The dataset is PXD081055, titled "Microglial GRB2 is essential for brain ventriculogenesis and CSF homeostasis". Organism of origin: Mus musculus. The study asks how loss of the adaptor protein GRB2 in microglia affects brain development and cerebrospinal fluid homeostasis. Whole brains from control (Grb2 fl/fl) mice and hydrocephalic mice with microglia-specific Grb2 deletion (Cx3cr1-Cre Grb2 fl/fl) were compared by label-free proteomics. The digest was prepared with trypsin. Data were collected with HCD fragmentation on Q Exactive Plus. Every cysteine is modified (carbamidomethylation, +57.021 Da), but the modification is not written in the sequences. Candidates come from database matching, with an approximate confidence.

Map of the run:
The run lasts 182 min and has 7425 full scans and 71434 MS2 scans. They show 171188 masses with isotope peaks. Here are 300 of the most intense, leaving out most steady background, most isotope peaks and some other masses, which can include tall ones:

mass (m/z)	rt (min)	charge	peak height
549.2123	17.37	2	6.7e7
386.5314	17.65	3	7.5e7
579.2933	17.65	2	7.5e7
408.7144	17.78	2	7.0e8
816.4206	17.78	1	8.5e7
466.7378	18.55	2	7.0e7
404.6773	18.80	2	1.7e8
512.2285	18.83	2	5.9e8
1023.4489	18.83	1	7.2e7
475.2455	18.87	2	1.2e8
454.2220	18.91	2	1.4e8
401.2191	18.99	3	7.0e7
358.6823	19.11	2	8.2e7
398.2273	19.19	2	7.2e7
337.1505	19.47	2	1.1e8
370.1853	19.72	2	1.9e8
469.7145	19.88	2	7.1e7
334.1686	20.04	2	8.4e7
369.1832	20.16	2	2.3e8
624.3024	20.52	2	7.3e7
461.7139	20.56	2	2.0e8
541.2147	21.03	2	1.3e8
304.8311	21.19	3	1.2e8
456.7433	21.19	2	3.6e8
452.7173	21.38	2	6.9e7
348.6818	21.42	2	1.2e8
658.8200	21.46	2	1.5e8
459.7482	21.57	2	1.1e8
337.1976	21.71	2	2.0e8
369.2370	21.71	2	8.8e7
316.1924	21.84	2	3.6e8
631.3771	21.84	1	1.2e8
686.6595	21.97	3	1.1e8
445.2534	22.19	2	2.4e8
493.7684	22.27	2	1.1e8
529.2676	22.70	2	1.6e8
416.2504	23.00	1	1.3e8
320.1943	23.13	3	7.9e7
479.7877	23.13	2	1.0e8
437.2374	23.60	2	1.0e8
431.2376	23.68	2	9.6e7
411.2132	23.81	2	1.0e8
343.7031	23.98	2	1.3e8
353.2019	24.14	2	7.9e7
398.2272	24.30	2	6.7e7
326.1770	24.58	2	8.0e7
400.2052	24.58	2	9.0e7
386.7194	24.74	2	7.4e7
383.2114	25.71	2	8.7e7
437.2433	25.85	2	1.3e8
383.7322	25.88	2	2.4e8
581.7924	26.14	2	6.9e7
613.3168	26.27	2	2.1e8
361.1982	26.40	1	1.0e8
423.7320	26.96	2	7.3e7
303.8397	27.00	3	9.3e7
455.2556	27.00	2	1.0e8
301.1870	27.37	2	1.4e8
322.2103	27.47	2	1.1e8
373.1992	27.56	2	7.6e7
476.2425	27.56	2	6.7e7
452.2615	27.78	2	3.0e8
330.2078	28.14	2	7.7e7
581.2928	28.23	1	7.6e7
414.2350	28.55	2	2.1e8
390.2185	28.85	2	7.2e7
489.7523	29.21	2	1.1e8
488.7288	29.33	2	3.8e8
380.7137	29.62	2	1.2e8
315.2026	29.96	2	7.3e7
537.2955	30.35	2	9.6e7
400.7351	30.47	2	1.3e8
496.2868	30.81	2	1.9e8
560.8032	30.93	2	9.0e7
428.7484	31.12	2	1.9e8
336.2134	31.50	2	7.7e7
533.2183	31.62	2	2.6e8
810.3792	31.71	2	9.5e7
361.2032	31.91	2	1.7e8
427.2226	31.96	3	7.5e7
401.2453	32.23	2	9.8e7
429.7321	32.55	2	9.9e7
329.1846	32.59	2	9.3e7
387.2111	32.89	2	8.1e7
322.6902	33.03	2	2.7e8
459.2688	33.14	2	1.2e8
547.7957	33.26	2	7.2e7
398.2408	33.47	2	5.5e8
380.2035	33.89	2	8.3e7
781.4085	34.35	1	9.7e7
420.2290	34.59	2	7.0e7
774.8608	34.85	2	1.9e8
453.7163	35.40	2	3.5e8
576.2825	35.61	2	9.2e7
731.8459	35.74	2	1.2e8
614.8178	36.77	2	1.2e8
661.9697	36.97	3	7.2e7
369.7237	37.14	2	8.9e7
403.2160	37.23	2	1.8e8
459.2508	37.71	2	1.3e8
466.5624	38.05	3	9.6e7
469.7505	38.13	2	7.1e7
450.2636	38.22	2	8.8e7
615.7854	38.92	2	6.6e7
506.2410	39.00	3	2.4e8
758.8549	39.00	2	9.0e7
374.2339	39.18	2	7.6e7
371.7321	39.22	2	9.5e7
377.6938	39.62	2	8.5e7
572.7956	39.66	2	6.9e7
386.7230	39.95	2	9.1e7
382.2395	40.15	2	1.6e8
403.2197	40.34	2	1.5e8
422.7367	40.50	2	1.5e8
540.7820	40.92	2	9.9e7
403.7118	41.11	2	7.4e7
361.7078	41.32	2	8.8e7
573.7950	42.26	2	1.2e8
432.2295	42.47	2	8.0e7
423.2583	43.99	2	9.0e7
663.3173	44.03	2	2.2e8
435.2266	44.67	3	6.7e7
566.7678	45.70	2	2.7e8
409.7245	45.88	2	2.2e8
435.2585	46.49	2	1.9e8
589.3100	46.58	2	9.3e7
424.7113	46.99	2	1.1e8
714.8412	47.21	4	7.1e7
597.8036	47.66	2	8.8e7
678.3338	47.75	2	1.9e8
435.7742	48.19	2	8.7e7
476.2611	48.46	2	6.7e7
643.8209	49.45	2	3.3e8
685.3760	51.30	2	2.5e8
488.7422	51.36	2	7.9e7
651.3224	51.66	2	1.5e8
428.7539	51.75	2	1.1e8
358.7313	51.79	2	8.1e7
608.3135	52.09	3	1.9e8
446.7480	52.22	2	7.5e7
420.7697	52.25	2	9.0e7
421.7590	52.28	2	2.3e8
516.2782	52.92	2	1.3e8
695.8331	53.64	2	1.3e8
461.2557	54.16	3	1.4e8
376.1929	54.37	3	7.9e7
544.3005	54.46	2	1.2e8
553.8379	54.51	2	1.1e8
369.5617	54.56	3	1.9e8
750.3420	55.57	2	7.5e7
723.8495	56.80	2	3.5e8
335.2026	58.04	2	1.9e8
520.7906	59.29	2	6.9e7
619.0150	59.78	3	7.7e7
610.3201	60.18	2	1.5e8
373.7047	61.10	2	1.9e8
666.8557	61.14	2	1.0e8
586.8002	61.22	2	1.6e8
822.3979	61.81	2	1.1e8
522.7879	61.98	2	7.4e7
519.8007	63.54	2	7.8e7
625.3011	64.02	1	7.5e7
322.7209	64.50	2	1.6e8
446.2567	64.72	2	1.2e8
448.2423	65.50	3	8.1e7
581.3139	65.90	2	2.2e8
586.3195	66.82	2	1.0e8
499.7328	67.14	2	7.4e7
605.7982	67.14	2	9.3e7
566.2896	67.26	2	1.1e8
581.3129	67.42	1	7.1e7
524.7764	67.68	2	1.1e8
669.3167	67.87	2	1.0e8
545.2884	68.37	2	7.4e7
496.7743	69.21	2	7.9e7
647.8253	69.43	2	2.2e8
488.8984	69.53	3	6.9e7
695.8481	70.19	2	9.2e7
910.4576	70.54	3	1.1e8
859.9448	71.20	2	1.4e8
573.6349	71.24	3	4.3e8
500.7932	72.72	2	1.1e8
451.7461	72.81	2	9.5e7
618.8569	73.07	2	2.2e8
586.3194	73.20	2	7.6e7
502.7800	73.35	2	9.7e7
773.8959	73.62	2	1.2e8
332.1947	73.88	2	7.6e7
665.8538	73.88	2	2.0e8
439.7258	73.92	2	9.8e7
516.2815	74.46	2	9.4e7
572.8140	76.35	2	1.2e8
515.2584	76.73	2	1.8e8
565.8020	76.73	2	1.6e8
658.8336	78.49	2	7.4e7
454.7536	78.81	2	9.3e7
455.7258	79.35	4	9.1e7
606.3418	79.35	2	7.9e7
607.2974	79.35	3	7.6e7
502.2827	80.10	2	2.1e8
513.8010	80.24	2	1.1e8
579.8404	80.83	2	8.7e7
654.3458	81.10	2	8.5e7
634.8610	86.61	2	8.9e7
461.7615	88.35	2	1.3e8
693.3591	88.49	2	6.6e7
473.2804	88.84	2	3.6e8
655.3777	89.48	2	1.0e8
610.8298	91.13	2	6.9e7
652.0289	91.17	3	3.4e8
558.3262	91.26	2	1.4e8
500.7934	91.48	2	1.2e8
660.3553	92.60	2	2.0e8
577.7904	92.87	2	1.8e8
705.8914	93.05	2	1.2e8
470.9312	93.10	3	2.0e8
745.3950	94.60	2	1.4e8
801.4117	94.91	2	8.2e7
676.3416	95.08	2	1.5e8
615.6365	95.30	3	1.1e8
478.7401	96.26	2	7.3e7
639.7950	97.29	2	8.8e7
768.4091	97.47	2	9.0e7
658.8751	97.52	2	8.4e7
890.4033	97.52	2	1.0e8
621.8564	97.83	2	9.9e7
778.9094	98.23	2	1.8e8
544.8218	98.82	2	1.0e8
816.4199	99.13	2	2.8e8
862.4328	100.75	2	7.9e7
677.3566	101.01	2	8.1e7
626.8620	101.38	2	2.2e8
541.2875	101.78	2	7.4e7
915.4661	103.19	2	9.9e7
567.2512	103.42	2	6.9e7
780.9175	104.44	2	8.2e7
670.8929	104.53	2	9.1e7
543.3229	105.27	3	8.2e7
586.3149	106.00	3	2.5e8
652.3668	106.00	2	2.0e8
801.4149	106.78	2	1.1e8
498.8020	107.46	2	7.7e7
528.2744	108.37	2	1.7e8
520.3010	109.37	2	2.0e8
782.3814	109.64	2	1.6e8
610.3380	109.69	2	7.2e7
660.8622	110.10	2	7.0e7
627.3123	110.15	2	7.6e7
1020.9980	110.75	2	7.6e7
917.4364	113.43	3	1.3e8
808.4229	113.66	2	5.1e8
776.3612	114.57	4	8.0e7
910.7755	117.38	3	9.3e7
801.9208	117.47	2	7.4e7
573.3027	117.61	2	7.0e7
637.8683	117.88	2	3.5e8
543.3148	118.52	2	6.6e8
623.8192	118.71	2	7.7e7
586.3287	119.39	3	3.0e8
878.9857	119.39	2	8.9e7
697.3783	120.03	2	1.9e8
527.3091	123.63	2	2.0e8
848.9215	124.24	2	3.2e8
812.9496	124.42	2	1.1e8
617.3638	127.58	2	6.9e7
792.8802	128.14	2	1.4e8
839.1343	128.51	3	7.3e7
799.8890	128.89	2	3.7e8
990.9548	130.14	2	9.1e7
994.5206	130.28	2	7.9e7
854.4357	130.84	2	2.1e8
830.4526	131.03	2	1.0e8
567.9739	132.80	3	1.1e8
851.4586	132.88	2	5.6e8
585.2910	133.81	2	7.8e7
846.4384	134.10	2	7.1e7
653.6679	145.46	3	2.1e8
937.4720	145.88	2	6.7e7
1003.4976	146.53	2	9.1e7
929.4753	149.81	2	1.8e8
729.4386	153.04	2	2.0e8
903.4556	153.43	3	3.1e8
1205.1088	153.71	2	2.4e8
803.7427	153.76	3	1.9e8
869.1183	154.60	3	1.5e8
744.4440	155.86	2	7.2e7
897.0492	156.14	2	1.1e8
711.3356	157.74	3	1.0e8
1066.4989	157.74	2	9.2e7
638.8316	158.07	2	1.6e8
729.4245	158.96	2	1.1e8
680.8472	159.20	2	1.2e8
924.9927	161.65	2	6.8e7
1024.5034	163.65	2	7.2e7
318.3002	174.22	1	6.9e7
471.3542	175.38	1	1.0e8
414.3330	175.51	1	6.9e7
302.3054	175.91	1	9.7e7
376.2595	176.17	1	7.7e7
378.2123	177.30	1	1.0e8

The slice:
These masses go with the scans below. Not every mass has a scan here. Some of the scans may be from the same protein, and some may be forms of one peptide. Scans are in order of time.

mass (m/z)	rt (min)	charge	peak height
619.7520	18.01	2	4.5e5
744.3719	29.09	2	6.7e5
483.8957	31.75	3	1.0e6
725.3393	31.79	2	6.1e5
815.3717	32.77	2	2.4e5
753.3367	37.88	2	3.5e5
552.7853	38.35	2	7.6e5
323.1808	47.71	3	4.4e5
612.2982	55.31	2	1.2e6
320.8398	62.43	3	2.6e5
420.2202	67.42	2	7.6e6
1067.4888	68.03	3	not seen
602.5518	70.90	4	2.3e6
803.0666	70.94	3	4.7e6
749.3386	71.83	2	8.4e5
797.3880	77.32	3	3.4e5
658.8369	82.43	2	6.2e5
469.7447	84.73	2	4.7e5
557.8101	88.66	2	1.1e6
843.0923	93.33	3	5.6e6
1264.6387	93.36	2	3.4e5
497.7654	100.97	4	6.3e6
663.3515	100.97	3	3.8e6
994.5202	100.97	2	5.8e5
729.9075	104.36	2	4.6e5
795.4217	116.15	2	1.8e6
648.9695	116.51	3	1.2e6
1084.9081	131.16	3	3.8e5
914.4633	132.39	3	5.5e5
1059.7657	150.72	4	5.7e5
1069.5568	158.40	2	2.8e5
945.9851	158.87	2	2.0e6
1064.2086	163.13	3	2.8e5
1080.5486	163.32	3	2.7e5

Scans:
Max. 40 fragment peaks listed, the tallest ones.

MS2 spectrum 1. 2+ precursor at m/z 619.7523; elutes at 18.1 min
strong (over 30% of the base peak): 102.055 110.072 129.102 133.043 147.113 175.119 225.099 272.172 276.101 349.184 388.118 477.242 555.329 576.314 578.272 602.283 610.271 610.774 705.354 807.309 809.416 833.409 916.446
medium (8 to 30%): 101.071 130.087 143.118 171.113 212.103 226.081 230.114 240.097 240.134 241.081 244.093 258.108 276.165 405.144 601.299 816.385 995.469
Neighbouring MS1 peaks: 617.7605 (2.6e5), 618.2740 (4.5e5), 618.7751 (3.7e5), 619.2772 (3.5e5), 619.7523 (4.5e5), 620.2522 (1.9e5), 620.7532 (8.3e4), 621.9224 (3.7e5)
Peak assignments:
ion	m/z
y2	276.101
y6	807.309
b2	171.113
a2	143.118
immonium Q	101.071
immonium C(cam)	133.043
Candidate sequences:
1. VACTCDQKPC (prob. 60%)
Protein: Glutamate decarboxylase 2 (Gad2, P48320), if the peptide is right

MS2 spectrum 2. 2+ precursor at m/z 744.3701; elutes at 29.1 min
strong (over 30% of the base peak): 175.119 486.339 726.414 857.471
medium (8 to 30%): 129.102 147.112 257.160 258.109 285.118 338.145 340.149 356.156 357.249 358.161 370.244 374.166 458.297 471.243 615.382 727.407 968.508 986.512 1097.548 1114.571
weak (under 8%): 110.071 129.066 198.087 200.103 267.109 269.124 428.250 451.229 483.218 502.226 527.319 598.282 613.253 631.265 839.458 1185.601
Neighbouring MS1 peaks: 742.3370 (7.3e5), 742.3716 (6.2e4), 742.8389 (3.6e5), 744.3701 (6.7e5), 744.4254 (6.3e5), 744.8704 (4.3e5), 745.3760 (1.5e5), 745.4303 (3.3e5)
Peak assignments:
ion	m/z
y1	147.112
y3	357.249
y4	458.297
y8	857.471
y9	986.512
y10	1114.571
y11	1185.601
b2	129.066
b5	374.166
b6	502.226
b7	631.265
y1-H2O	129.102
y8-H2O	839.458
y9-H2O	968.508
y10-NH3	1097.548
b3-H2O	198.087
b4-H2O	285.118
b5-H2O	356.156
b7-H2O	613.253
int. AQ	200.103
int. QE	258.109
int. PSSQTP	598.282
Candidate sequences:
1. AGSSAQEPSSQTPLK (prob. 99%)
Protein: C-Jun-amino-terminal kinase-interacting protein 4 (Spag9, Q58A65)

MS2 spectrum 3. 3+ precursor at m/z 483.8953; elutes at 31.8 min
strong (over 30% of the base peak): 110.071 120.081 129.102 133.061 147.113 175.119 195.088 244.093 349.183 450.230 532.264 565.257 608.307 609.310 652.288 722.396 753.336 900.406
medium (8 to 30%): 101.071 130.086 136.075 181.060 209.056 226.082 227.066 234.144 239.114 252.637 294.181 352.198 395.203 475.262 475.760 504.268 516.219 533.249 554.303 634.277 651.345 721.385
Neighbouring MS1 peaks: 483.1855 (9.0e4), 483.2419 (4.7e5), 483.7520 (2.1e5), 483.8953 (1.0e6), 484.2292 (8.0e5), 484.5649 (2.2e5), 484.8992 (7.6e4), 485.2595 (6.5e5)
Peak assignments:
ion	m/z
y1	175.119
y3	349.183
y4	450.230
y5	565.257
y6	652.288
y7	753.336
y8	900.406
y6-H2O	634.277
b2-NH3	226.082
b4-H2O	395.203
b5-H2O	532.264
b5-NH3	533.249
a1	101.071
int. GH	195.088
immonium H	110.071
immonium F	120.081
Candidate sequences:
1. QNLGHFTSDTSSR (prob. 99%)
Protein: Tomoregulin-1 (Tmeff1, Q6PFE7)

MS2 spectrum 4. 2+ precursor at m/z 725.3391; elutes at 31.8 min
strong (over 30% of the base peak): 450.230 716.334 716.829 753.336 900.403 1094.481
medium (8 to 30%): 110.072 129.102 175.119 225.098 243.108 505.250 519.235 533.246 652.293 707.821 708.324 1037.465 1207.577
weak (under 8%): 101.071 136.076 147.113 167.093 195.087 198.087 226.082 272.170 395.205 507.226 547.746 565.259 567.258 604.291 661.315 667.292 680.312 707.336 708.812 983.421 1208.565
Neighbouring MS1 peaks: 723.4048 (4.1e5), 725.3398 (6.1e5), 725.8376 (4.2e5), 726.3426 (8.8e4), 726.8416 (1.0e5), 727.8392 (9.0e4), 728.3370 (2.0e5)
The same neutral mass as scan 3, in a different charge state and at about the same time. Recurring here: scan 3's y1, y4, y5, y6, y7 and y8.
Peak assignments:
ion	m/z
y1	175.119
y4	450.230
y5	565.259
y6	652.293
y7	753.336
y8	900.403
y9	1037.465
y9(2+)	519.235
y10	1094.481
y10(2+)	547.746
y11	1207.577
y11(2+)	604.291
y12(2+)	661.315
b2	243.108
b2-H2O	225.098
b2-NH3	226.082
b4-H2O	395.205
b5-NH3	533.246
b6-NH3	680.312
b9-NH3	983.421
a1	101.071
precursor-H2O(2+)	716.334
precursor-NH3(2+)	716.829
int. GH-CO	167.093
int. GH	195.087
immonium H	110.072
Candidate sequences:
1. QNLGHFTSDTSSR (prob. 99%)
Protein: Tomoregulin-1 (Tmeff1, Q6PFE7)

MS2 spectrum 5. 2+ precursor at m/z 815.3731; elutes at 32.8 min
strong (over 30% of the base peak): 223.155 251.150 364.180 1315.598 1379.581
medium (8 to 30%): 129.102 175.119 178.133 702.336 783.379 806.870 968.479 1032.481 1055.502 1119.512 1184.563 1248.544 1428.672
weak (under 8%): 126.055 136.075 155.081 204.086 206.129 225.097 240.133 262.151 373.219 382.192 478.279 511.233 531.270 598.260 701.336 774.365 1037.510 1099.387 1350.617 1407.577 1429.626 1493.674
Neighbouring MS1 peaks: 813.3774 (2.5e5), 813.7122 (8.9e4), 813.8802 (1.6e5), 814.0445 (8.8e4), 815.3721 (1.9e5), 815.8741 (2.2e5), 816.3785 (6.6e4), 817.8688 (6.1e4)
Peak assignments:
ion	m/z
y1	175.119
y3	373.219
y9	1032.481
y10	1119.512
y11	1248.544
y12	1379.581
b2	251.150
b3	382.192
b4	511.233
b5	598.260
y9-CH4SO	968.479
y12-CH4SO	1315.598
y13-CH4SO	1428.672
b3-H2O	364.180
a2	223.155
precursor-NH3(2+)	806.870
Candidate sequences:
1. HLMESPANEM[Oxidation]TPTR (prob. 90%)
Protein: Cytosol aminopeptidase (Lap3, Q9CPY7)

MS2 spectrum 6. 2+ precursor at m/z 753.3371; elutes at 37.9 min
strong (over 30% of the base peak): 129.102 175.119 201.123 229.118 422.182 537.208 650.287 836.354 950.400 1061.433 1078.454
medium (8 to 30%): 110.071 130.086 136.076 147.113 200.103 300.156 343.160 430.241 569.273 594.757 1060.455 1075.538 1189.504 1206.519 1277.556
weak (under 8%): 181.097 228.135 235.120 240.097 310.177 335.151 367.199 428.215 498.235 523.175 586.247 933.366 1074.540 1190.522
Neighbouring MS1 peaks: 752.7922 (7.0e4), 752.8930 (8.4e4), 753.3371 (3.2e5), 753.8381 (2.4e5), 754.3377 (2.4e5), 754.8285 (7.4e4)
Peak assignments:
ion	m/z
y1	175.119
y2	335.151
y3	422.182
y4	537.208
y5	650.287
y7	836.354
y8	950.400
y9	1078.454
y10	1206.519
y11	1277.556
b2	229.118
b3	300.156
b4	428.215
y8-NH3	933.366
y9-H2O	1060.455
y9-NH3	1061.433
y10-NH3	1189.504
y10-H2O(2+)	594.757
a2	201.123
int. AQ	200.103
Candidate sequences:
1. DLAQQNGELDSCR (prob. 99%)
Protein: Centrosomal protein of 170 kDa protein B (Cep170b, Q80U49)

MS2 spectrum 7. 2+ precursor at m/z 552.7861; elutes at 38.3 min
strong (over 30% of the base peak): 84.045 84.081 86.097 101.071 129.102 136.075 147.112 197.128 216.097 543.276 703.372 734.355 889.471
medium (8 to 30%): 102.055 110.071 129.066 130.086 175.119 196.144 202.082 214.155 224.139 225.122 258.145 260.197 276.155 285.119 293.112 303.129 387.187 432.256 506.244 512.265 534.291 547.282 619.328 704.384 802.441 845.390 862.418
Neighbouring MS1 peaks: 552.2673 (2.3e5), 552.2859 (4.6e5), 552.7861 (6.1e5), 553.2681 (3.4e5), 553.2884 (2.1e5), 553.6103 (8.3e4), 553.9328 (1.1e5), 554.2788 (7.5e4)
Peak assignments:
ion	m/z
y1	175.119
y4	432.256
y5	547.282
y7	703.372
y8	802.441
y9	889.471
b2	216.097
b3	303.129
b3-H2O	285.119
int. GIS	258.145
immonium L/I	86.097
Candidate sequences:
1. TNSVGVDGISR (prob. 99%)
Protein: ArfGAP with SH3 domain, ankyrin repeat and PH domain 2 (Asap2, E9PX52)

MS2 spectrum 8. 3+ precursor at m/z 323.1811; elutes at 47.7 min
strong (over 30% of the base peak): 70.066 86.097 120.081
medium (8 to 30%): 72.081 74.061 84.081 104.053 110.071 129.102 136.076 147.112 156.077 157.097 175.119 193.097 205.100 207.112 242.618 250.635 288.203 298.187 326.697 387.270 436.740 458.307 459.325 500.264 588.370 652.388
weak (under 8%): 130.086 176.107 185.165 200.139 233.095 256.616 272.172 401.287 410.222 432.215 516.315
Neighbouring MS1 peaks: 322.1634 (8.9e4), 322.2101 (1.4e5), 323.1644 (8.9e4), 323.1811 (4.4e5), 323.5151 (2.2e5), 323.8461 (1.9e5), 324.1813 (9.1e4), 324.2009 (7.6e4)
Peak assignments:
ion	m/z
y1	147.112
y1(2+)	74.061
y4	459.325
y5	588.370
y1-H2O	129.102
y1-NH3	130.086
immonium K-NH3	84.081
immonium L/I	86.097
immonium M	104.053
immonium F	120.081
Candidate sequences:
1. FTMELAKK (prob. 90%)
Protein: Glutamate dehydrogenase 1, mitochondrial (Glud1, P26443)

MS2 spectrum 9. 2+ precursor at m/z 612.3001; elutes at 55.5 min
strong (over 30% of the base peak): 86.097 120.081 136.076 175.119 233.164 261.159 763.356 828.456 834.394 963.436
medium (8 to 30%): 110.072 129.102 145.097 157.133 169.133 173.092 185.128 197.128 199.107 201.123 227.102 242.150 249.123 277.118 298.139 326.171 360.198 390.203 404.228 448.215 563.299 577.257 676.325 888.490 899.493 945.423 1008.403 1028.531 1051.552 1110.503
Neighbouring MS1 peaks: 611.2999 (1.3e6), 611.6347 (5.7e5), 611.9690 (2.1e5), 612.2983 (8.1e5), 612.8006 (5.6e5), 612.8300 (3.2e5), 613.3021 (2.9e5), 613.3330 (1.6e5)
Peak assignments:
ion	m/z
y1	175.119
y4	448.215
y5	577.257
y6	676.325
y7	763.356
y8	834.394
y9	963.436
y10	1110.503
b2	261.159
b3	390.203
y9-H2O	945.423
a2	233.164
int. FE-CO	249.123
int. FE	277.118
immonium L/I	86.097
immonium F	120.081
Candidate sequences:
1. LFEASVETGDR (prob. 99%)
Protein: Cytosol aminopeptidase (Lap3, Q9CPY7)
Likely interfering peptide: VPEAPVIDTQR (2+), giving b2 197.128, b3 326.171, y3 404.228, y7 828.456, y8 899.493, y9 1028.531

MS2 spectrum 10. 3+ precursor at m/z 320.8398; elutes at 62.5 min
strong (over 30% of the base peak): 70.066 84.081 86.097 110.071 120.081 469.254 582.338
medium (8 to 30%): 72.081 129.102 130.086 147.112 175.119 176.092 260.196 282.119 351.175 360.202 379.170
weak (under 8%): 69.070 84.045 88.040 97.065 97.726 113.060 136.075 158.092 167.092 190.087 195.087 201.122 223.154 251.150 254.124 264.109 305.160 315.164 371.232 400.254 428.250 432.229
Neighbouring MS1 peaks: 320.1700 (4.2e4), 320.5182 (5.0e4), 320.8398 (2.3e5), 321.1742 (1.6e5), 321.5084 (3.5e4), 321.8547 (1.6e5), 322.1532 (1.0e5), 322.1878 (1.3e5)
Peak assignments:
ion	m/z
y1	175.119
y3	469.254
y4	582.338
y5(2+)	360.202
y7(2+)	432.229
b4	379.170
b4(2+)	190.087
y1-NH3	158.092
y2-NH3	305.160
a4	351.175
precursor-NH3(3+)	315.164
int. GH-CO	167.092
int. GH	195.087
int. HL-CO	223.154
int. HL	251.150
int. SGH-H2O	264.109
int. SGH	282.119
immonium P	70.066
immonium L/I	86.097
immonium H	110.071
immonium F	120.081
Candidate sequences:
1. PSGHLFFR (prob. 99%)
Protein: BRO1 domain-containing protein BROX (Brox, Q8K2Q7)

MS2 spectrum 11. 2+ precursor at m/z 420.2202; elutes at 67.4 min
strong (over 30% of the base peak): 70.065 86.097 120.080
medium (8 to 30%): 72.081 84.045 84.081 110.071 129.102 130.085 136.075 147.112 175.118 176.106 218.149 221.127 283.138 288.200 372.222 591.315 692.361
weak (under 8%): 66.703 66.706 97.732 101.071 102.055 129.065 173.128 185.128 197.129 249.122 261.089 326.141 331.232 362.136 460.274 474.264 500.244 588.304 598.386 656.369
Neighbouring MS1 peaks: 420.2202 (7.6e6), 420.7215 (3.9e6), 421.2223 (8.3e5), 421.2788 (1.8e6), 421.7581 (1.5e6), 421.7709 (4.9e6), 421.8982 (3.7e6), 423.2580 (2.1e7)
Against scan 8, the neutral mass is about 128.10 Da lighter. The peaks in common include scan 8's y1. Moved by the same mass: scan 8's y4 to 331.232 (y3 here), y5 to 460.274 (y4 here).
Peak assignments:
ion	m/z
y1	147.112
y2	218.149
y3	331.232
y4	460.274
y5	591.315
y6	692.361
b2	249.122
y1-H2O	129.102
y1-NH3	130.085
a2	221.127
int. LA	185.128
int. ME	261.089
int. TME	362.136
immonium E-H2O	84.045
immonium K-NH3	84.081
immonium L/I	86.097
immonium E	102.055
immonium F	120.080
Candidate sequences:
1. FTMELAK (prob. 99%)
Protein: Glutamate dehydrogenase 1, mitochondrial (Glud1, P26443)

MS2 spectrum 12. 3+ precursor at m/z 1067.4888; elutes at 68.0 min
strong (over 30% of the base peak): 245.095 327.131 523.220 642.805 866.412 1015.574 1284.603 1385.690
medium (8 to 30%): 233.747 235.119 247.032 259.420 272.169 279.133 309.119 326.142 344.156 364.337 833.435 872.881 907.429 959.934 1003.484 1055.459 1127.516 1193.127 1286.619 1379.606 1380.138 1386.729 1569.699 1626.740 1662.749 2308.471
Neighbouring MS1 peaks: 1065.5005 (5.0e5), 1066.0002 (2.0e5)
Peak assignments: no ion series assigned
Candidate sequences: no reliable match

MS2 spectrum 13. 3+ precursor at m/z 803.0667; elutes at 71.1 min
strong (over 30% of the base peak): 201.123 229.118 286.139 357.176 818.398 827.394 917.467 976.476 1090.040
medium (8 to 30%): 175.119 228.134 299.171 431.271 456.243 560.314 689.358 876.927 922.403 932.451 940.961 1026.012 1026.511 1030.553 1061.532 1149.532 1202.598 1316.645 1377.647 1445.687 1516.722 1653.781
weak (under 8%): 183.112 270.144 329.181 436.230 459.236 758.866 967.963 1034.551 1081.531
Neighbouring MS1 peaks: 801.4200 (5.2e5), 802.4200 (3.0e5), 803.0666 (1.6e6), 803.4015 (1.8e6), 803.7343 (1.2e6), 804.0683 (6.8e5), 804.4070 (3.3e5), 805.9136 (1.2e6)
Peak assignments:
ion	m/z
y1	175.119
y3	431.271
y4	560.314
y5	689.358
y6	818.398
y7	917.467
y7(2+)	459.236
y8	1030.553
y10	1202.598
y11	1316.645
y12	1445.687
y13	1516.722
y13(2+)	758.866
y14	1653.781
y14(2+)	827.394
y15(2+)	876.927
y16(2+)	940.961
y17(2+)	976.476
y18(2+)	1026.012
y19(2+)	1061.532
y20(2+)	1090.040
b2	229.118
b3	286.139
b4	357.176
b5	456.243
b14	1377.647
y16-NH3(2+)	932.451
y17-NH3(2+)	967.963
y20-NH3(2+)	1081.531
a2	201.123
a4	329.181
int. QV	228.134
int. VAQ	299.171
int. AQVH	436.230
y18(2+) isotope	1026.511
Candidate sequences:
1. DLGAVAQVHAENGDIVEEEQKR (prob. 99%)
Protein: Dihydropyrimidinase-related protein 4 (Dpysl4, O35098)

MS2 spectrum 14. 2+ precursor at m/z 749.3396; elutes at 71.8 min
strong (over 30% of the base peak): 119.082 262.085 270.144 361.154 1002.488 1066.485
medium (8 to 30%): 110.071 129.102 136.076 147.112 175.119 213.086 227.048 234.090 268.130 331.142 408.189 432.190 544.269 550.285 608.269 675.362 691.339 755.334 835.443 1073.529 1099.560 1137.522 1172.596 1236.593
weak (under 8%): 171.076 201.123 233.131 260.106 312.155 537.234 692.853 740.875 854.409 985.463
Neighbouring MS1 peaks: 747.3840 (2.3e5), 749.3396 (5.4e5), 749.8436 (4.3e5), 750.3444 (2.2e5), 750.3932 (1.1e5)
Peak assignments:
ion	m/z
y1	147.112
y3	408.189
y4	537.234
y5	608.269
y6	755.334
y7	854.409
y9	1066.485
y10	1137.522
y11	1236.593
b2	262.085
b3	361.154
b4	432.190
y1-H2O	129.102
y5-CH4SO	544.269
y6-CH4SO	691.339
y9-CH4SO	1002.488
y10-CH4SO	1073.529
y11-CH4SO	1172.596
a2	234.090
int. PD	213.086
int. CV	260.106
int. PDV	312.155
int. CVA	331.142
Candidate sequences:
1. TCVAPDVFAENM[Oxidation]K (prob. 99%)
Protein: Hydroxymethylglutaryl-CoA synthase, cytoplasmic (Hmgcs1, Q8JZK9)

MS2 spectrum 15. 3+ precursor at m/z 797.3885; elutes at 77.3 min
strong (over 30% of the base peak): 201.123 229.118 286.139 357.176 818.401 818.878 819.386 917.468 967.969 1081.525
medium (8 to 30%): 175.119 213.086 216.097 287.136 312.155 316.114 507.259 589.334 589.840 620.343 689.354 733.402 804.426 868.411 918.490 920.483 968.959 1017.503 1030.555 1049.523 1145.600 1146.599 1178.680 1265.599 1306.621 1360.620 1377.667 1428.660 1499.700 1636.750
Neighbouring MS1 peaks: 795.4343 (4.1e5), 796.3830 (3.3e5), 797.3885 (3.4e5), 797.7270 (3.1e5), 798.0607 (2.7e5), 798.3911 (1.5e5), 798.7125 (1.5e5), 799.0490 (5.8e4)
Compared with scan 13, the neutral mass is about 17.03 Da lighter. Recurring here: that scan's b2, b3, b4, y1, y5, y6, y7 and y8. Moved by the same mass, divided by the ion's charge: scan 13's b14 to 1360.620, y12 to 1428.660, y13 to 1499.700, y14 to 1636.750, y14(2+) to 818.878.
Peak assignments:
ion	m/z
y1	175.119
y5	689.354
y6	818.401
y7	917.468
y8	1030.555
y12	1428.660
y13	1499.700
y14	1636.750
y14(2+)	818.878
y15(2+)	868.411
y17(2+)	967.969
y18(2+)	1017.503
y20(2+)	1081.525
b2	229.118
b3	286.139
b4	357.176
b14	1360.620
y8-NH3(2+)	507.259
a2	201.123
y14(2+) isotope	819.386
Candidate sequences:
1. DLGAVAQVHAEN[Ammonia-loss]GDIVEEEQKR (prob. 70%)
Protein: Dihydropyrimidinase-related protein 4 (Dpysl4, O35098), if the peptide is right

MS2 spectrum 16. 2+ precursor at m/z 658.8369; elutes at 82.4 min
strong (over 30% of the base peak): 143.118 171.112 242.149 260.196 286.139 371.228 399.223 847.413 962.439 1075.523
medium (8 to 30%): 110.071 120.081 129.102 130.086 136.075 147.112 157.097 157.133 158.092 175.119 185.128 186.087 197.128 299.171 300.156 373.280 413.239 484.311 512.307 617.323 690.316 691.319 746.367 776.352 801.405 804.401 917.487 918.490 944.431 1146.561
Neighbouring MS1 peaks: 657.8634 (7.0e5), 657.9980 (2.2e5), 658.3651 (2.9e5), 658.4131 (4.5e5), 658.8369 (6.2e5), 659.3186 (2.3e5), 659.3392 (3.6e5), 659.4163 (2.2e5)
Peak assignments:
ion	m/z
y1	175.119
y5	617.323
y6	746.367
y7	847.413
y8	962.439
y9	1075.523
y10	1146.561
b2	171.112
b3	242.149
y1-NH3	158.092
y8-H2O	944.431
a2	143.118
int. LA-CO	157.133
int. LA	185.128
int. ALD	300.156
int. LALD	413.239
Candidate sequences:
1. GLALDTEAELER (prob. 99%)
Protein: Synaptosomal-associated protein 47 (Snap47, Q8R570)

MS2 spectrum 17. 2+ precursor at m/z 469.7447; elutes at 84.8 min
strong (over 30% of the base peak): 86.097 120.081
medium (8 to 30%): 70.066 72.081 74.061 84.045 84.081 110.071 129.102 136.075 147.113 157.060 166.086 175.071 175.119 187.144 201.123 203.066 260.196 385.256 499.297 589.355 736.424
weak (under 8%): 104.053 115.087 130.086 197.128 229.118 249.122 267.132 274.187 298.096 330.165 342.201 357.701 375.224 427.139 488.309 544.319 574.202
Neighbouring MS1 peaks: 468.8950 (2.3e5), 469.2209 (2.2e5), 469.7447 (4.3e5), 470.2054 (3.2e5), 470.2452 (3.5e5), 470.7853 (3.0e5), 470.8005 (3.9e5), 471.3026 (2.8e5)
Peak assignments:
ion	m/z
y1	147.113
y2	260.196
y3	375.224
y4	488.309
y5	589.355
y6	736.424
b2	203.066
y1-H2O	129.102
y1-NH3	130.086
a2	175.071
int. ID-CO	201.123
int. ID	229.118
int. FT	249.122
int. TID	330.165
int. IDL	342.201
immonium T	74.061
immonium K-NH3	84.081
immonium L/I	86.097
immonium F	120.081
Candidate sequences:
1. SDFTIDLK (prob. 99%)
Protein: Beta-1,3-glucosyltransferase (B3glct, Q8BHT6)

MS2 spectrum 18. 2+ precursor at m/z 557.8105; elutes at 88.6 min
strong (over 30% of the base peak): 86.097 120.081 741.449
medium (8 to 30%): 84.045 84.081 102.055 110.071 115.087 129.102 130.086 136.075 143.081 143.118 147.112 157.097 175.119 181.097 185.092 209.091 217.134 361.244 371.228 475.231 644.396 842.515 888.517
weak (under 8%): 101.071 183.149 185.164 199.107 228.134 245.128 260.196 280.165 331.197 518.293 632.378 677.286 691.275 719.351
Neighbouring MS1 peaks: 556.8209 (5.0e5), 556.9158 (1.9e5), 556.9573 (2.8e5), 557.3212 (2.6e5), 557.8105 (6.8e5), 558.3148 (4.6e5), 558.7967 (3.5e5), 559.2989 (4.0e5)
Peak assignments: no ion series assigned
Candidate sequences: no peptide assigned

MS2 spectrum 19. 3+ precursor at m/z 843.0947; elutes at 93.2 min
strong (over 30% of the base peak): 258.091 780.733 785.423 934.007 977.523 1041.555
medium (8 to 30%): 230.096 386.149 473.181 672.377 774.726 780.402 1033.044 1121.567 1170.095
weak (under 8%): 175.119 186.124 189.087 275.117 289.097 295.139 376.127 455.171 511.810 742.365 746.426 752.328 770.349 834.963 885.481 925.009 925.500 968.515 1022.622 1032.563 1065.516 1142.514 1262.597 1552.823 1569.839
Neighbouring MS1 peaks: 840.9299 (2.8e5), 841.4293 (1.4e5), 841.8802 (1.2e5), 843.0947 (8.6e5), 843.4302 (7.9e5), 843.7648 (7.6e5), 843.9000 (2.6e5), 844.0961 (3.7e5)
Peak assignments:
ion	m/z
y1	175.119
y9(2+)	511.810
y12(2+)	672.377
y14	1569.839
y14(2+)	785.423
y15(2+)	834.963
y16(2+)	885.481
y17(2+)	934.007
y18(2+)	977.523
y19(2+)	1041.555
y20(2+)	1121.567
y21(2+)	1170.095
y21(3+)	780.402
b2	189.087
y14-NH3	1552.823
y17-H2O(2+)	925.009
y17-NH3(2+)	925.500
y18-H2O(2+)	968.515
y19-NH3(2+)	1033.044
int. PC-CO	230.096
int. PC	258.091
int. CQ	289.097
int. CQS	376.127
int. PCQ	386.149
int. SPCQ	473.181
y21(3+) isotope	780.733
Candidate sequences:
1. TSPCQSPTVPEYSAPSLPIRPSR (prob. 99%)
Protein: Synaptojanin-1 (Synj1, Q8CHC4)

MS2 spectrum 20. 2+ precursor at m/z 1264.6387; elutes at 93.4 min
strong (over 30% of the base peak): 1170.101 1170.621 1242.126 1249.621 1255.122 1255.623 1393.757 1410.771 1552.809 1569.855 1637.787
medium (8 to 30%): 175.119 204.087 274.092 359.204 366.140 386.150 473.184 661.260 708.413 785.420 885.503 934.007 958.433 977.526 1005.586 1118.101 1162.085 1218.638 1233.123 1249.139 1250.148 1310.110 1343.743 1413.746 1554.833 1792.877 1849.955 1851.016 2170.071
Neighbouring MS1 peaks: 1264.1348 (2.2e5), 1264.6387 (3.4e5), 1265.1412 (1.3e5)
Peak assignments:
ion	m/z
y1	175.119
y3	359.204
y12	1343.743
y14	1569.855
y14(2+)	785.420
y17(2+)	934.007
y18(2+)	977.526
y21(2+)	1170.101
b6	661.260
b9	958.433
y6-NH3	708.413
y9-NH3	1005.586
y14-NH3	1552.809
y17-NH3	1849.955
precursor-H2O(2+)	1255.122
precursor-NH3(2+)	1255.623
int. PCQ	386.150
int. SPCQ	473.184
Candidate sequences:
1. TSPCQSPTVPEYSAPSLPIRPSR selected as M+1 (prob. 90%)
Protein: Synaptojanin-1 (Synj1, Q8CHC4)

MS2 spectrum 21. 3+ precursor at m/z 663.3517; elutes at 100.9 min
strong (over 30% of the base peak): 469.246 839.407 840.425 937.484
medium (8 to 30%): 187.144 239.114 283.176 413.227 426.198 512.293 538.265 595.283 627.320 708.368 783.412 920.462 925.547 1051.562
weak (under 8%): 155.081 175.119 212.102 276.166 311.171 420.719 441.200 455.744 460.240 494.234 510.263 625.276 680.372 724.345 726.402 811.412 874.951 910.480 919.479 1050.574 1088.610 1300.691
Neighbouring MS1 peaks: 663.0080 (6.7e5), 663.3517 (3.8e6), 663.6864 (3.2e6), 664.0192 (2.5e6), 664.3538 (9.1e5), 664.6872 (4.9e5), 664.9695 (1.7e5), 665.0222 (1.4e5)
Peak assignments:
ion	m/z
y1	175.119
y2	276.166
y3	413.227
y4	512.293
y5	627.320
y7	783.412
y8	840.425
y8(2+)	420.719
y9	937.484
y9(2+)	469.246
y10	1050.574
b5	538.265
b6	595.283
b7	708.368
b8	839.407
b10	1051.562
y9-H2O	919.479
y9-H2O(2+)	460.240
b9-H2O	920.462
a2	187.144
a5	510.263
a7	680.372
a8	811.412
int. PG	155.081
int. PGG	212.102
int. HT	239.114
int. PGGV	311.171
int. PGGVD	426.198
Candidate sequences:
1. TIDAHGLMVLPGGVDVHTR (prob. 99%)
Protein: Dihydropyrimidinase-related protein 4 (Dpysl4, O35098)

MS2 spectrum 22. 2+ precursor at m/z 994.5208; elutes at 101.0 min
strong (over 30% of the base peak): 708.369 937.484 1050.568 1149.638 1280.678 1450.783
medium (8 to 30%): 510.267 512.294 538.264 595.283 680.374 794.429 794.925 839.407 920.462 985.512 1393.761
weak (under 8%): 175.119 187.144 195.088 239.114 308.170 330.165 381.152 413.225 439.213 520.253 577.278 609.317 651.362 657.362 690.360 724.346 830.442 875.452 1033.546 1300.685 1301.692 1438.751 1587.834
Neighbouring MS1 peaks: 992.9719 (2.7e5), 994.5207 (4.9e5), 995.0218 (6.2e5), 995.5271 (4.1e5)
Same neutral mass as scan 21, in a different charge state and at about the same time. Shared peaks include that scan's b6, b7, b8, y1, y3, y4, y9 and y10.
Peak assignments:
ion	m/z
y1	175.119
y3	413.225
y4	512.294
y9	937.484
y10	1050.568
y11	1149.638
y12	1280.678
y13	1393.761
y14	1450.783
y15	1587.834
y15(2+)	794.429
b3	330.165
b5	538.264
b6	595.283
b7	708.369
b8	839.407
b5-H2O	520.253
b6-H2O	577.278
b7-H2O	690.360
b9-H2O	920.462
b10-H2O	1033.546
a2	187.144
a5	510.267
a7	680.374
precursor-H2O(2+)	985.512
int. HG	195.088
int. HT	239.114
int. HGL	308.170
int. DAHG	381.152
int. HGLM	439.213
y15(2+) isotope	794.925
Candidate sequences:
1. TIDAHGLMVLPGGVDVHTR (prob. 99%)
Protein: Dihydropyrimidinase-related protein 4 (Dpysl4, O35098)

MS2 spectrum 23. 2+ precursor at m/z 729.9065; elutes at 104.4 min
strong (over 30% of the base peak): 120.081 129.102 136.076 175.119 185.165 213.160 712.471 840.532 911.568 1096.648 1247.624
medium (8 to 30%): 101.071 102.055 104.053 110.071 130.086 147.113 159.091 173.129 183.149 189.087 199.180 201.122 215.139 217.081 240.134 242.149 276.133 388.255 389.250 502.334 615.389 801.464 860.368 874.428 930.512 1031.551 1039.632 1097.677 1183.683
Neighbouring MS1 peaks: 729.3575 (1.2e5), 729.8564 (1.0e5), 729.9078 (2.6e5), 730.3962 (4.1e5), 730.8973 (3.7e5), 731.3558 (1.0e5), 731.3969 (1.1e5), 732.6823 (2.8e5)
Peak assignments:
ion	m/z
y1	175.119
y3	389.250
y4	502.334
y6	712.471
y7	840.532
y8	911.568
y9	1039.632
y10	1096.648
y11	1183.683
b3	276.133
a2	101.071
int. LT	215.139
immonium F	120.081
Candidate sequences:
1. GAFSGQAQPLLTLR (prob. 99%)
Protein: TBC1 domain family member 5 (Tbc1d5, Q80XQ2)

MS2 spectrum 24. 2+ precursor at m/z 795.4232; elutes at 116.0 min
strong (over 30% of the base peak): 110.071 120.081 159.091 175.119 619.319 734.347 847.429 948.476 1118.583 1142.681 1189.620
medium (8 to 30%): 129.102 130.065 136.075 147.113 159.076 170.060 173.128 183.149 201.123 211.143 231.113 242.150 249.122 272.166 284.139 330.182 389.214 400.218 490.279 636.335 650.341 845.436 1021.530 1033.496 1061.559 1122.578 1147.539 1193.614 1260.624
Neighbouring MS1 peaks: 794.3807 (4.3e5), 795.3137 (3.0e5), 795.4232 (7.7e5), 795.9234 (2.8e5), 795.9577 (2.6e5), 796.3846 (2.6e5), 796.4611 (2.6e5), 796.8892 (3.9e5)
Peak assignments:
ion	m/z
y1	147.113
y4	389.214
y10	1021.530
y11	1122.578
y12	1193.614
b2	211.143
y1-H2O	129.102
a2	183.149
immonium Y	136.075
immonium W	159.091
Candidate sequences:
1. LPWATGYAEVINAGK (prob. 90%)
Protein: Protein phosphatase 1H (Ppm1h, Q3UYC0)

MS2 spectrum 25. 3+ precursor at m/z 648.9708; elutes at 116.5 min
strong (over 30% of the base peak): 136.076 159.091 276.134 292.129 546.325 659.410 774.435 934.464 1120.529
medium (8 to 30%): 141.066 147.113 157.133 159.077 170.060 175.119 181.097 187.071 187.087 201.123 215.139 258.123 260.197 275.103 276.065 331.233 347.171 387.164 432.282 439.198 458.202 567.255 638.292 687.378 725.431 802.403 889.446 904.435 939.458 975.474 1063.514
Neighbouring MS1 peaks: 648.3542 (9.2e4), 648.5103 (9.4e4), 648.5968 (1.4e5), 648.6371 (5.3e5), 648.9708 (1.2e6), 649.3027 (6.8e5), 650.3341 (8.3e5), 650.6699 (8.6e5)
Peak assignments: no ion series assigned
Candidate sequences: unidentified

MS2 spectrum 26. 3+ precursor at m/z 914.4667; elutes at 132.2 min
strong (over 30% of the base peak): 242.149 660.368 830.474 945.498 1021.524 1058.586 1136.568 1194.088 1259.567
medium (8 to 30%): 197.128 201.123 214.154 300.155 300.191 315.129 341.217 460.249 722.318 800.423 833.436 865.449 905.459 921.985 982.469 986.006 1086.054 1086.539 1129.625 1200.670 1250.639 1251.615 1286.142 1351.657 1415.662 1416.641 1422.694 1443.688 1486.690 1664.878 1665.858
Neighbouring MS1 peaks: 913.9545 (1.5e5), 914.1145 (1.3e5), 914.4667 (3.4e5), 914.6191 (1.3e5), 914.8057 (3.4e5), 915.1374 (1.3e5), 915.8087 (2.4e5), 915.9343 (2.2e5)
Peak assignments:
ion	m/z
y4	460.249
y6	660.368
y8	830.474
y9	945.498
y10	1058.586
y11	1129.625
y12	1200.670
y15(2+)	800.423
y18(2+)	986.006
y19(2+)	1021.524
y20(2+)	1086.054
y21(2+)	1136.568
y22(2+)	1194.088
y23(2+)	1250.639
y24(2+)	1286.142
b3	242.149
a3	214.154
int. TV	201.123
int. ALD	300.155
int. QDA	315.129
Candidate sequences:
1. GLALDTEAELERQDAALDGITVAVDR (prob. 99%)
Protein: Synaptosomal-associated protein 47 (Snap47, Q8R570)

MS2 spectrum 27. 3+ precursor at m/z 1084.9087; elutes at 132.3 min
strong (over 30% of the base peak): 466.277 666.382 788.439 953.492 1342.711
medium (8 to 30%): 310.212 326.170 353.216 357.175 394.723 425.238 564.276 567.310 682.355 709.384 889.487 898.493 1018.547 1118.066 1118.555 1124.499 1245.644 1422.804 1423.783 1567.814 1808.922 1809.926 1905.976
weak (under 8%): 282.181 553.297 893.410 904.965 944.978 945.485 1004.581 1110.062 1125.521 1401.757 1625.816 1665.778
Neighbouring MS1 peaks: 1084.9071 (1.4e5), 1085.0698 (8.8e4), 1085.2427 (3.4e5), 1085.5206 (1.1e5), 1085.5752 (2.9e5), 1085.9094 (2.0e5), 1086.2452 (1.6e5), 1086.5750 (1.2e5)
Peak assignments:
ion	m/z
y4	466.277
y7	788.439
y7(2+)	394.723
y8	889.487
y11	1245.644
y12	1342.711
y14	1567.814
y17	1808.922
y17(2+)	904.965
y18	1905.976
y18(2+)	953.492
y21(2+)	1118.066
b3	357.175
b5	567.310
b6	666.382
y18-NH3(2+)	944.978
int. PIA	282.181
int. PLV	310.212
int. DPL	326.170
int. PIAA	353.216
int. DPLV	425.238
int. PPSGPQ	564.276
y18-NH3(2+) isotope	945.485
y17 isotope	1809.926
Candidate sequences:
1. LQDPLVPIAAPTMPPSGPQPNLETPPQPPPR (prob. 90%)
Protein: Synaptojanin-1 (Synj1, Q8CHC4)

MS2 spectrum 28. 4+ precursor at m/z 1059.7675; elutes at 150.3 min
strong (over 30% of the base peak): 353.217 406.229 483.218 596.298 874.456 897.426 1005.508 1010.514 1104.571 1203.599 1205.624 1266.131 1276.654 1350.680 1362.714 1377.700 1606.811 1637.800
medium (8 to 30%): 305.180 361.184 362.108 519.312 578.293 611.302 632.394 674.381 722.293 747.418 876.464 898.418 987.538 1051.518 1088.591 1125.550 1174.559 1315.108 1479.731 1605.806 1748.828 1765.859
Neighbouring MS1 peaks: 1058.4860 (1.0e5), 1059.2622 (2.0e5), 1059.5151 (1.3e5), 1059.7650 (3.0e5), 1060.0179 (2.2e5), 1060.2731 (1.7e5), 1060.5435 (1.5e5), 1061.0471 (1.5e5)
Peak assignments: no ion series assigned
Candidate sequences: unidentified

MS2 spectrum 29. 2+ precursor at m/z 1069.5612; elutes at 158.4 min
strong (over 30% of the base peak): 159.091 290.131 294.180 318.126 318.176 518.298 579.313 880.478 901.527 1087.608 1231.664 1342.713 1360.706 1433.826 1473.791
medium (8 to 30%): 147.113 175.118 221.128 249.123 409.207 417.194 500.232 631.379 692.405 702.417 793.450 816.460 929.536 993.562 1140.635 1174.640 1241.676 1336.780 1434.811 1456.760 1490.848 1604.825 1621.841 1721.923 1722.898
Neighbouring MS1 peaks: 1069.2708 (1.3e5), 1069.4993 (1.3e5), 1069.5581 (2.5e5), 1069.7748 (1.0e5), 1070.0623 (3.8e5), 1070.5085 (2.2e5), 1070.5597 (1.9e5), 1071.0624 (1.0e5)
Peak assignments:
ion	m/z
y1	147.113
y3	318.176
y5	518.298
y6	631.379
y7	702.417
y8	816.460
y9	929.536
y11	1087.608
y12	1174.640
y13	1231.664
y14	1360.706
y15	1473.791
y17	1721.923
b2	318.126
b3	417.194
y12-NH3(2+)	579.313
y14-H2O	1342.713
y15-NH3	1456.760
b4-H2O	500.232
a2	290.131
int. TF-CO	221.128
int. TF	249.123
immonium W	159.091
Candidate sequences:
1. MWVTFLEGSSALNALSLNGK (prob. 90%)
Protein: Synaptojanin-1 (Synj1, Q8CHC4)

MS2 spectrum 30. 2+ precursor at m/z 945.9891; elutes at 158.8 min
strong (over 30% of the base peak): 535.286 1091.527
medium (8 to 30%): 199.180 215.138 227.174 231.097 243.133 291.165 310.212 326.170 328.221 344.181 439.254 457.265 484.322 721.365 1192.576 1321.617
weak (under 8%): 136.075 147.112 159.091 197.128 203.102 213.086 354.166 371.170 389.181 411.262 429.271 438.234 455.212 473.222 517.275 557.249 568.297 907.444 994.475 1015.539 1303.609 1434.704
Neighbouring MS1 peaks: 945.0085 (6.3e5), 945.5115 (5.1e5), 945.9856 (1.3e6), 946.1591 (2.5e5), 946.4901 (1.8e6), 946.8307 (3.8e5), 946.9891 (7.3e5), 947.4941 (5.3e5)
Peak assignments:
ion	m/z
y1	147.112
y3	291.165
y4	438.234
y5	535.286
y6	721.365
y7	907.444
y8	994.475
y9	1091.527
y10	1192.576
y11	1321.617
y12	1434.704
b2	227.174
b3	328.221
b4	457.265
y5-H2O	517.275
y11-H2O	1303.609
b3-H2O	310.212
b4-H2O	439.254
a2	199.180
a4	429.271
int. LT-H2O	197.128
int. TE-CO	203.102
int. TE-H2O	213.086
int. LT	215.138
int. TE	231.097
int. EL	243.133
int. LTE-H2O	326.170
int. LTE	344.181
int. PSW	371.170
int. PFGS	389.181
int. TELE	473.222
int. PSWW	557.249
immonium W	159.091
Candidate sequences:
1. LLTELETPSWWPFGSK (prob. 99%)
Protein: Synaptosomal-associated protein 47 (Snap47, Q8R570)

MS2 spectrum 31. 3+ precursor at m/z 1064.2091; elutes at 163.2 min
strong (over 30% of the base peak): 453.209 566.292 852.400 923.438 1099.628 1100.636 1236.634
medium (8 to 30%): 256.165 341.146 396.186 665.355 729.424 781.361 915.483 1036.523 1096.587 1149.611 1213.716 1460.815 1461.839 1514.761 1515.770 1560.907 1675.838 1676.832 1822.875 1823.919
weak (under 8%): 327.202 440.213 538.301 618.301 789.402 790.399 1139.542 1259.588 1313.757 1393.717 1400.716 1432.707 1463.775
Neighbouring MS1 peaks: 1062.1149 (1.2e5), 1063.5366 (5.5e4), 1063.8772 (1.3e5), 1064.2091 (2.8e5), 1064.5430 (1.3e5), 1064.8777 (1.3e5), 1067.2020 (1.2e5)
Peak assignments:
ion	m/z
y4	618.301
y5	781.361
y6	852.400
y7	923.438
y8	1036.523
y9	1149.611
y10	1236.634
y13	1463.775
y15	1675.838
b3	256.165
b4	327.202
b15	1514.761
y7-H2O(2+)	453.209
y9-H2O(2+)	566.292
y28-NH3(2+)	1515.770
int. PDAG	341.146
int. PDAGV	440.213
y15 isotope	1676.832
Candidate sequences:
1. AALAGGTTM[Oxidation]ILDHVFPDAGVSLLAAYEQWR selected as M+1 (prob. 90%)
Protein: Dihydropyrimidinase-related protein 4 (Dpysl4, O35098)

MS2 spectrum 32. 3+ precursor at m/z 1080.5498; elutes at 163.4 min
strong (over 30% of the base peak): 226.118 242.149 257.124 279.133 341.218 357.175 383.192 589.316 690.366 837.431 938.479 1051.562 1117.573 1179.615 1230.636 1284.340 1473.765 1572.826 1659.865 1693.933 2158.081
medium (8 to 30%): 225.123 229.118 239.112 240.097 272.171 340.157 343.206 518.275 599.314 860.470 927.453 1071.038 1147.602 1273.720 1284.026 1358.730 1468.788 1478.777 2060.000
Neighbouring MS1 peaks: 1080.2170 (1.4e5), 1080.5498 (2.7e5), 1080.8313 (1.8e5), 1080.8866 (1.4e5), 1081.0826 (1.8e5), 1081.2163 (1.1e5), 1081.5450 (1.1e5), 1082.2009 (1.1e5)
Peak assignments:
ion	m/z
y4	518.275
y5	589.316
y6	690.366
y7	837.431
y8	938.479
y9	1051.562
y10	1179.615
y13	1478.777
b2	242.149
b3	357.175
b5	599.314
b13	1468.788
b18	2060.000
b2-NH3	225.123
b3-NH3	340.157
int. DL	229.118
Candidate sequences:
1. LQDLEVANQTLKDEYDALQITFTALEEK selected as M+1 (prob. 85%)
Protein: Autophagy-related protein 16-1 (Atg16l1, Q8C0J2)

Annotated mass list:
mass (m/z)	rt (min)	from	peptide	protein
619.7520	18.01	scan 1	VACTCDQKPC (uncertain)	Gad2, if the peptide is right
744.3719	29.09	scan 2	AGSSAQEPSSQTPLK	Spag9
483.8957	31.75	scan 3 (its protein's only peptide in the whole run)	QNLGHFTSDTSSR	Tmeff1 (rests on one peptide)
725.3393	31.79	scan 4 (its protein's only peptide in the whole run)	QNLGHFTSDTSSR	Tmeff1 (rests on one peptide)
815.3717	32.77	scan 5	HLMESPANEM[Oxidation]TPTR	Lap3
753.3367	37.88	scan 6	DLAQQNGELDSCR	Cep170b
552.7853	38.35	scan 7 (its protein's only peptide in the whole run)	TNSVGVDGISR	Asap2 (rests on one peptide)
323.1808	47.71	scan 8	FTMELAKK	Glud1
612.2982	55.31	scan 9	LFEASVETGDR	Lap3
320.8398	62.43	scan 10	PSGHLFFR	Brox
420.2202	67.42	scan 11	FTMELAK	Glud1
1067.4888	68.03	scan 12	unassigned	-
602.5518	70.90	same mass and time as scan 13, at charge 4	DLGAVAQVHAENGDIVEEEQKR	Dpysl4
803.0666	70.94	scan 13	DLGAVAQVHAENGDIVEEEQKR	Dpysl4
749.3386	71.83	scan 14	TCVAPDVFAENM[Oxidation]K	Hmgcs1
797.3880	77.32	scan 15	DLGAVAQVHAEN[Ammonia-loss]GDIVEEEQKR (uncertain)	Dpysl4, if the peptide is right
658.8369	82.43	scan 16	GLALDTEAELER	Snap47
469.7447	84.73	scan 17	SDFTIDLK	B3glct
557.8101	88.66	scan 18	unassigned	-
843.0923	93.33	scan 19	TSPCQSPTVPEYSAPSLPIRPSR	Synj1
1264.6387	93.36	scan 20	TSPCQSPTVPEYSAPSLPIRPSR selected as M+1	Synj1
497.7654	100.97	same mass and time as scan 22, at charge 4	TIDAHGLMVLPGGVDVHTR	Dpysl4
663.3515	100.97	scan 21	TIDAHGLMVLPGGVDVHTR	Dpysl4
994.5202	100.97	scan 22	TIDAHGLMVLPGGVDVHTR	Dpysl4
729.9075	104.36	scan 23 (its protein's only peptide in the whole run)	GAFSGQAQPLLTLR	Tbc1d5 (rests on one peptide)
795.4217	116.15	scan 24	LPWATGYAEVINAGK	Ppm1h
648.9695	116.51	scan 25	unassigned	-
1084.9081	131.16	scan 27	LQDPLVPIAAPTMPPSGPQPNLETPPQPPPR	Synj1
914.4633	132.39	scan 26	GLALDTEAELERQDAALDGITVAVDR	Snap47
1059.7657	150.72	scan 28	unassigned	-
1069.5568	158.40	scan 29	MWVTFLEGSSALNALSLNGK	Synj1
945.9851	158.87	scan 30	LLTELETPSWWPFGSK	Snap47
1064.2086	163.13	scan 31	AALAGGTTM[Oxidation]ILDHVFPDAGVSLLAAYEQWR selected as M+1	Dpysl4
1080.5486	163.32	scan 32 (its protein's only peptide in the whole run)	LQDLEVANQTLKDEYDALQITFTALEEK selected as M+1	Atg16l1 (rests on one peptide)

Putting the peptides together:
- Scans 5 and 9: 2 peptides of Cytosol aminopeptidase (Lap3, Q9CPY7). These scans cover residues 201-214 and 418-428 of its 519 residues.
- Scans 8 and 11: 2 peptides of Glutamate dehydrogenase 1, mitochondrial (Glud1, P26443). These scans cover residues 205-212 of its 558 residues.
- Scans 13, 21, 22 and 31: 3 peptides of Dihydropyrimidinase-related protein 4 (Dpysl4, O35098). These scans cover residues 57-75, 95-124 and 190-211 of its 572 residues. Scan 15 may belong here too.
- Scans 16, 26 and 30: 3 peptides of Synaptosomal-associated protein 47 (Snap47, Q8R570). These scans cover residues 167-182 and 372-397 of its 413 residues.
- Scans 19, 20, 27 and 29: 3 peptides of Synaptojanin-1 (Synj1, Q8CHC4). These scans cover residues 938-957, 1048-1070 and 1257-1287 of its 1574 residues.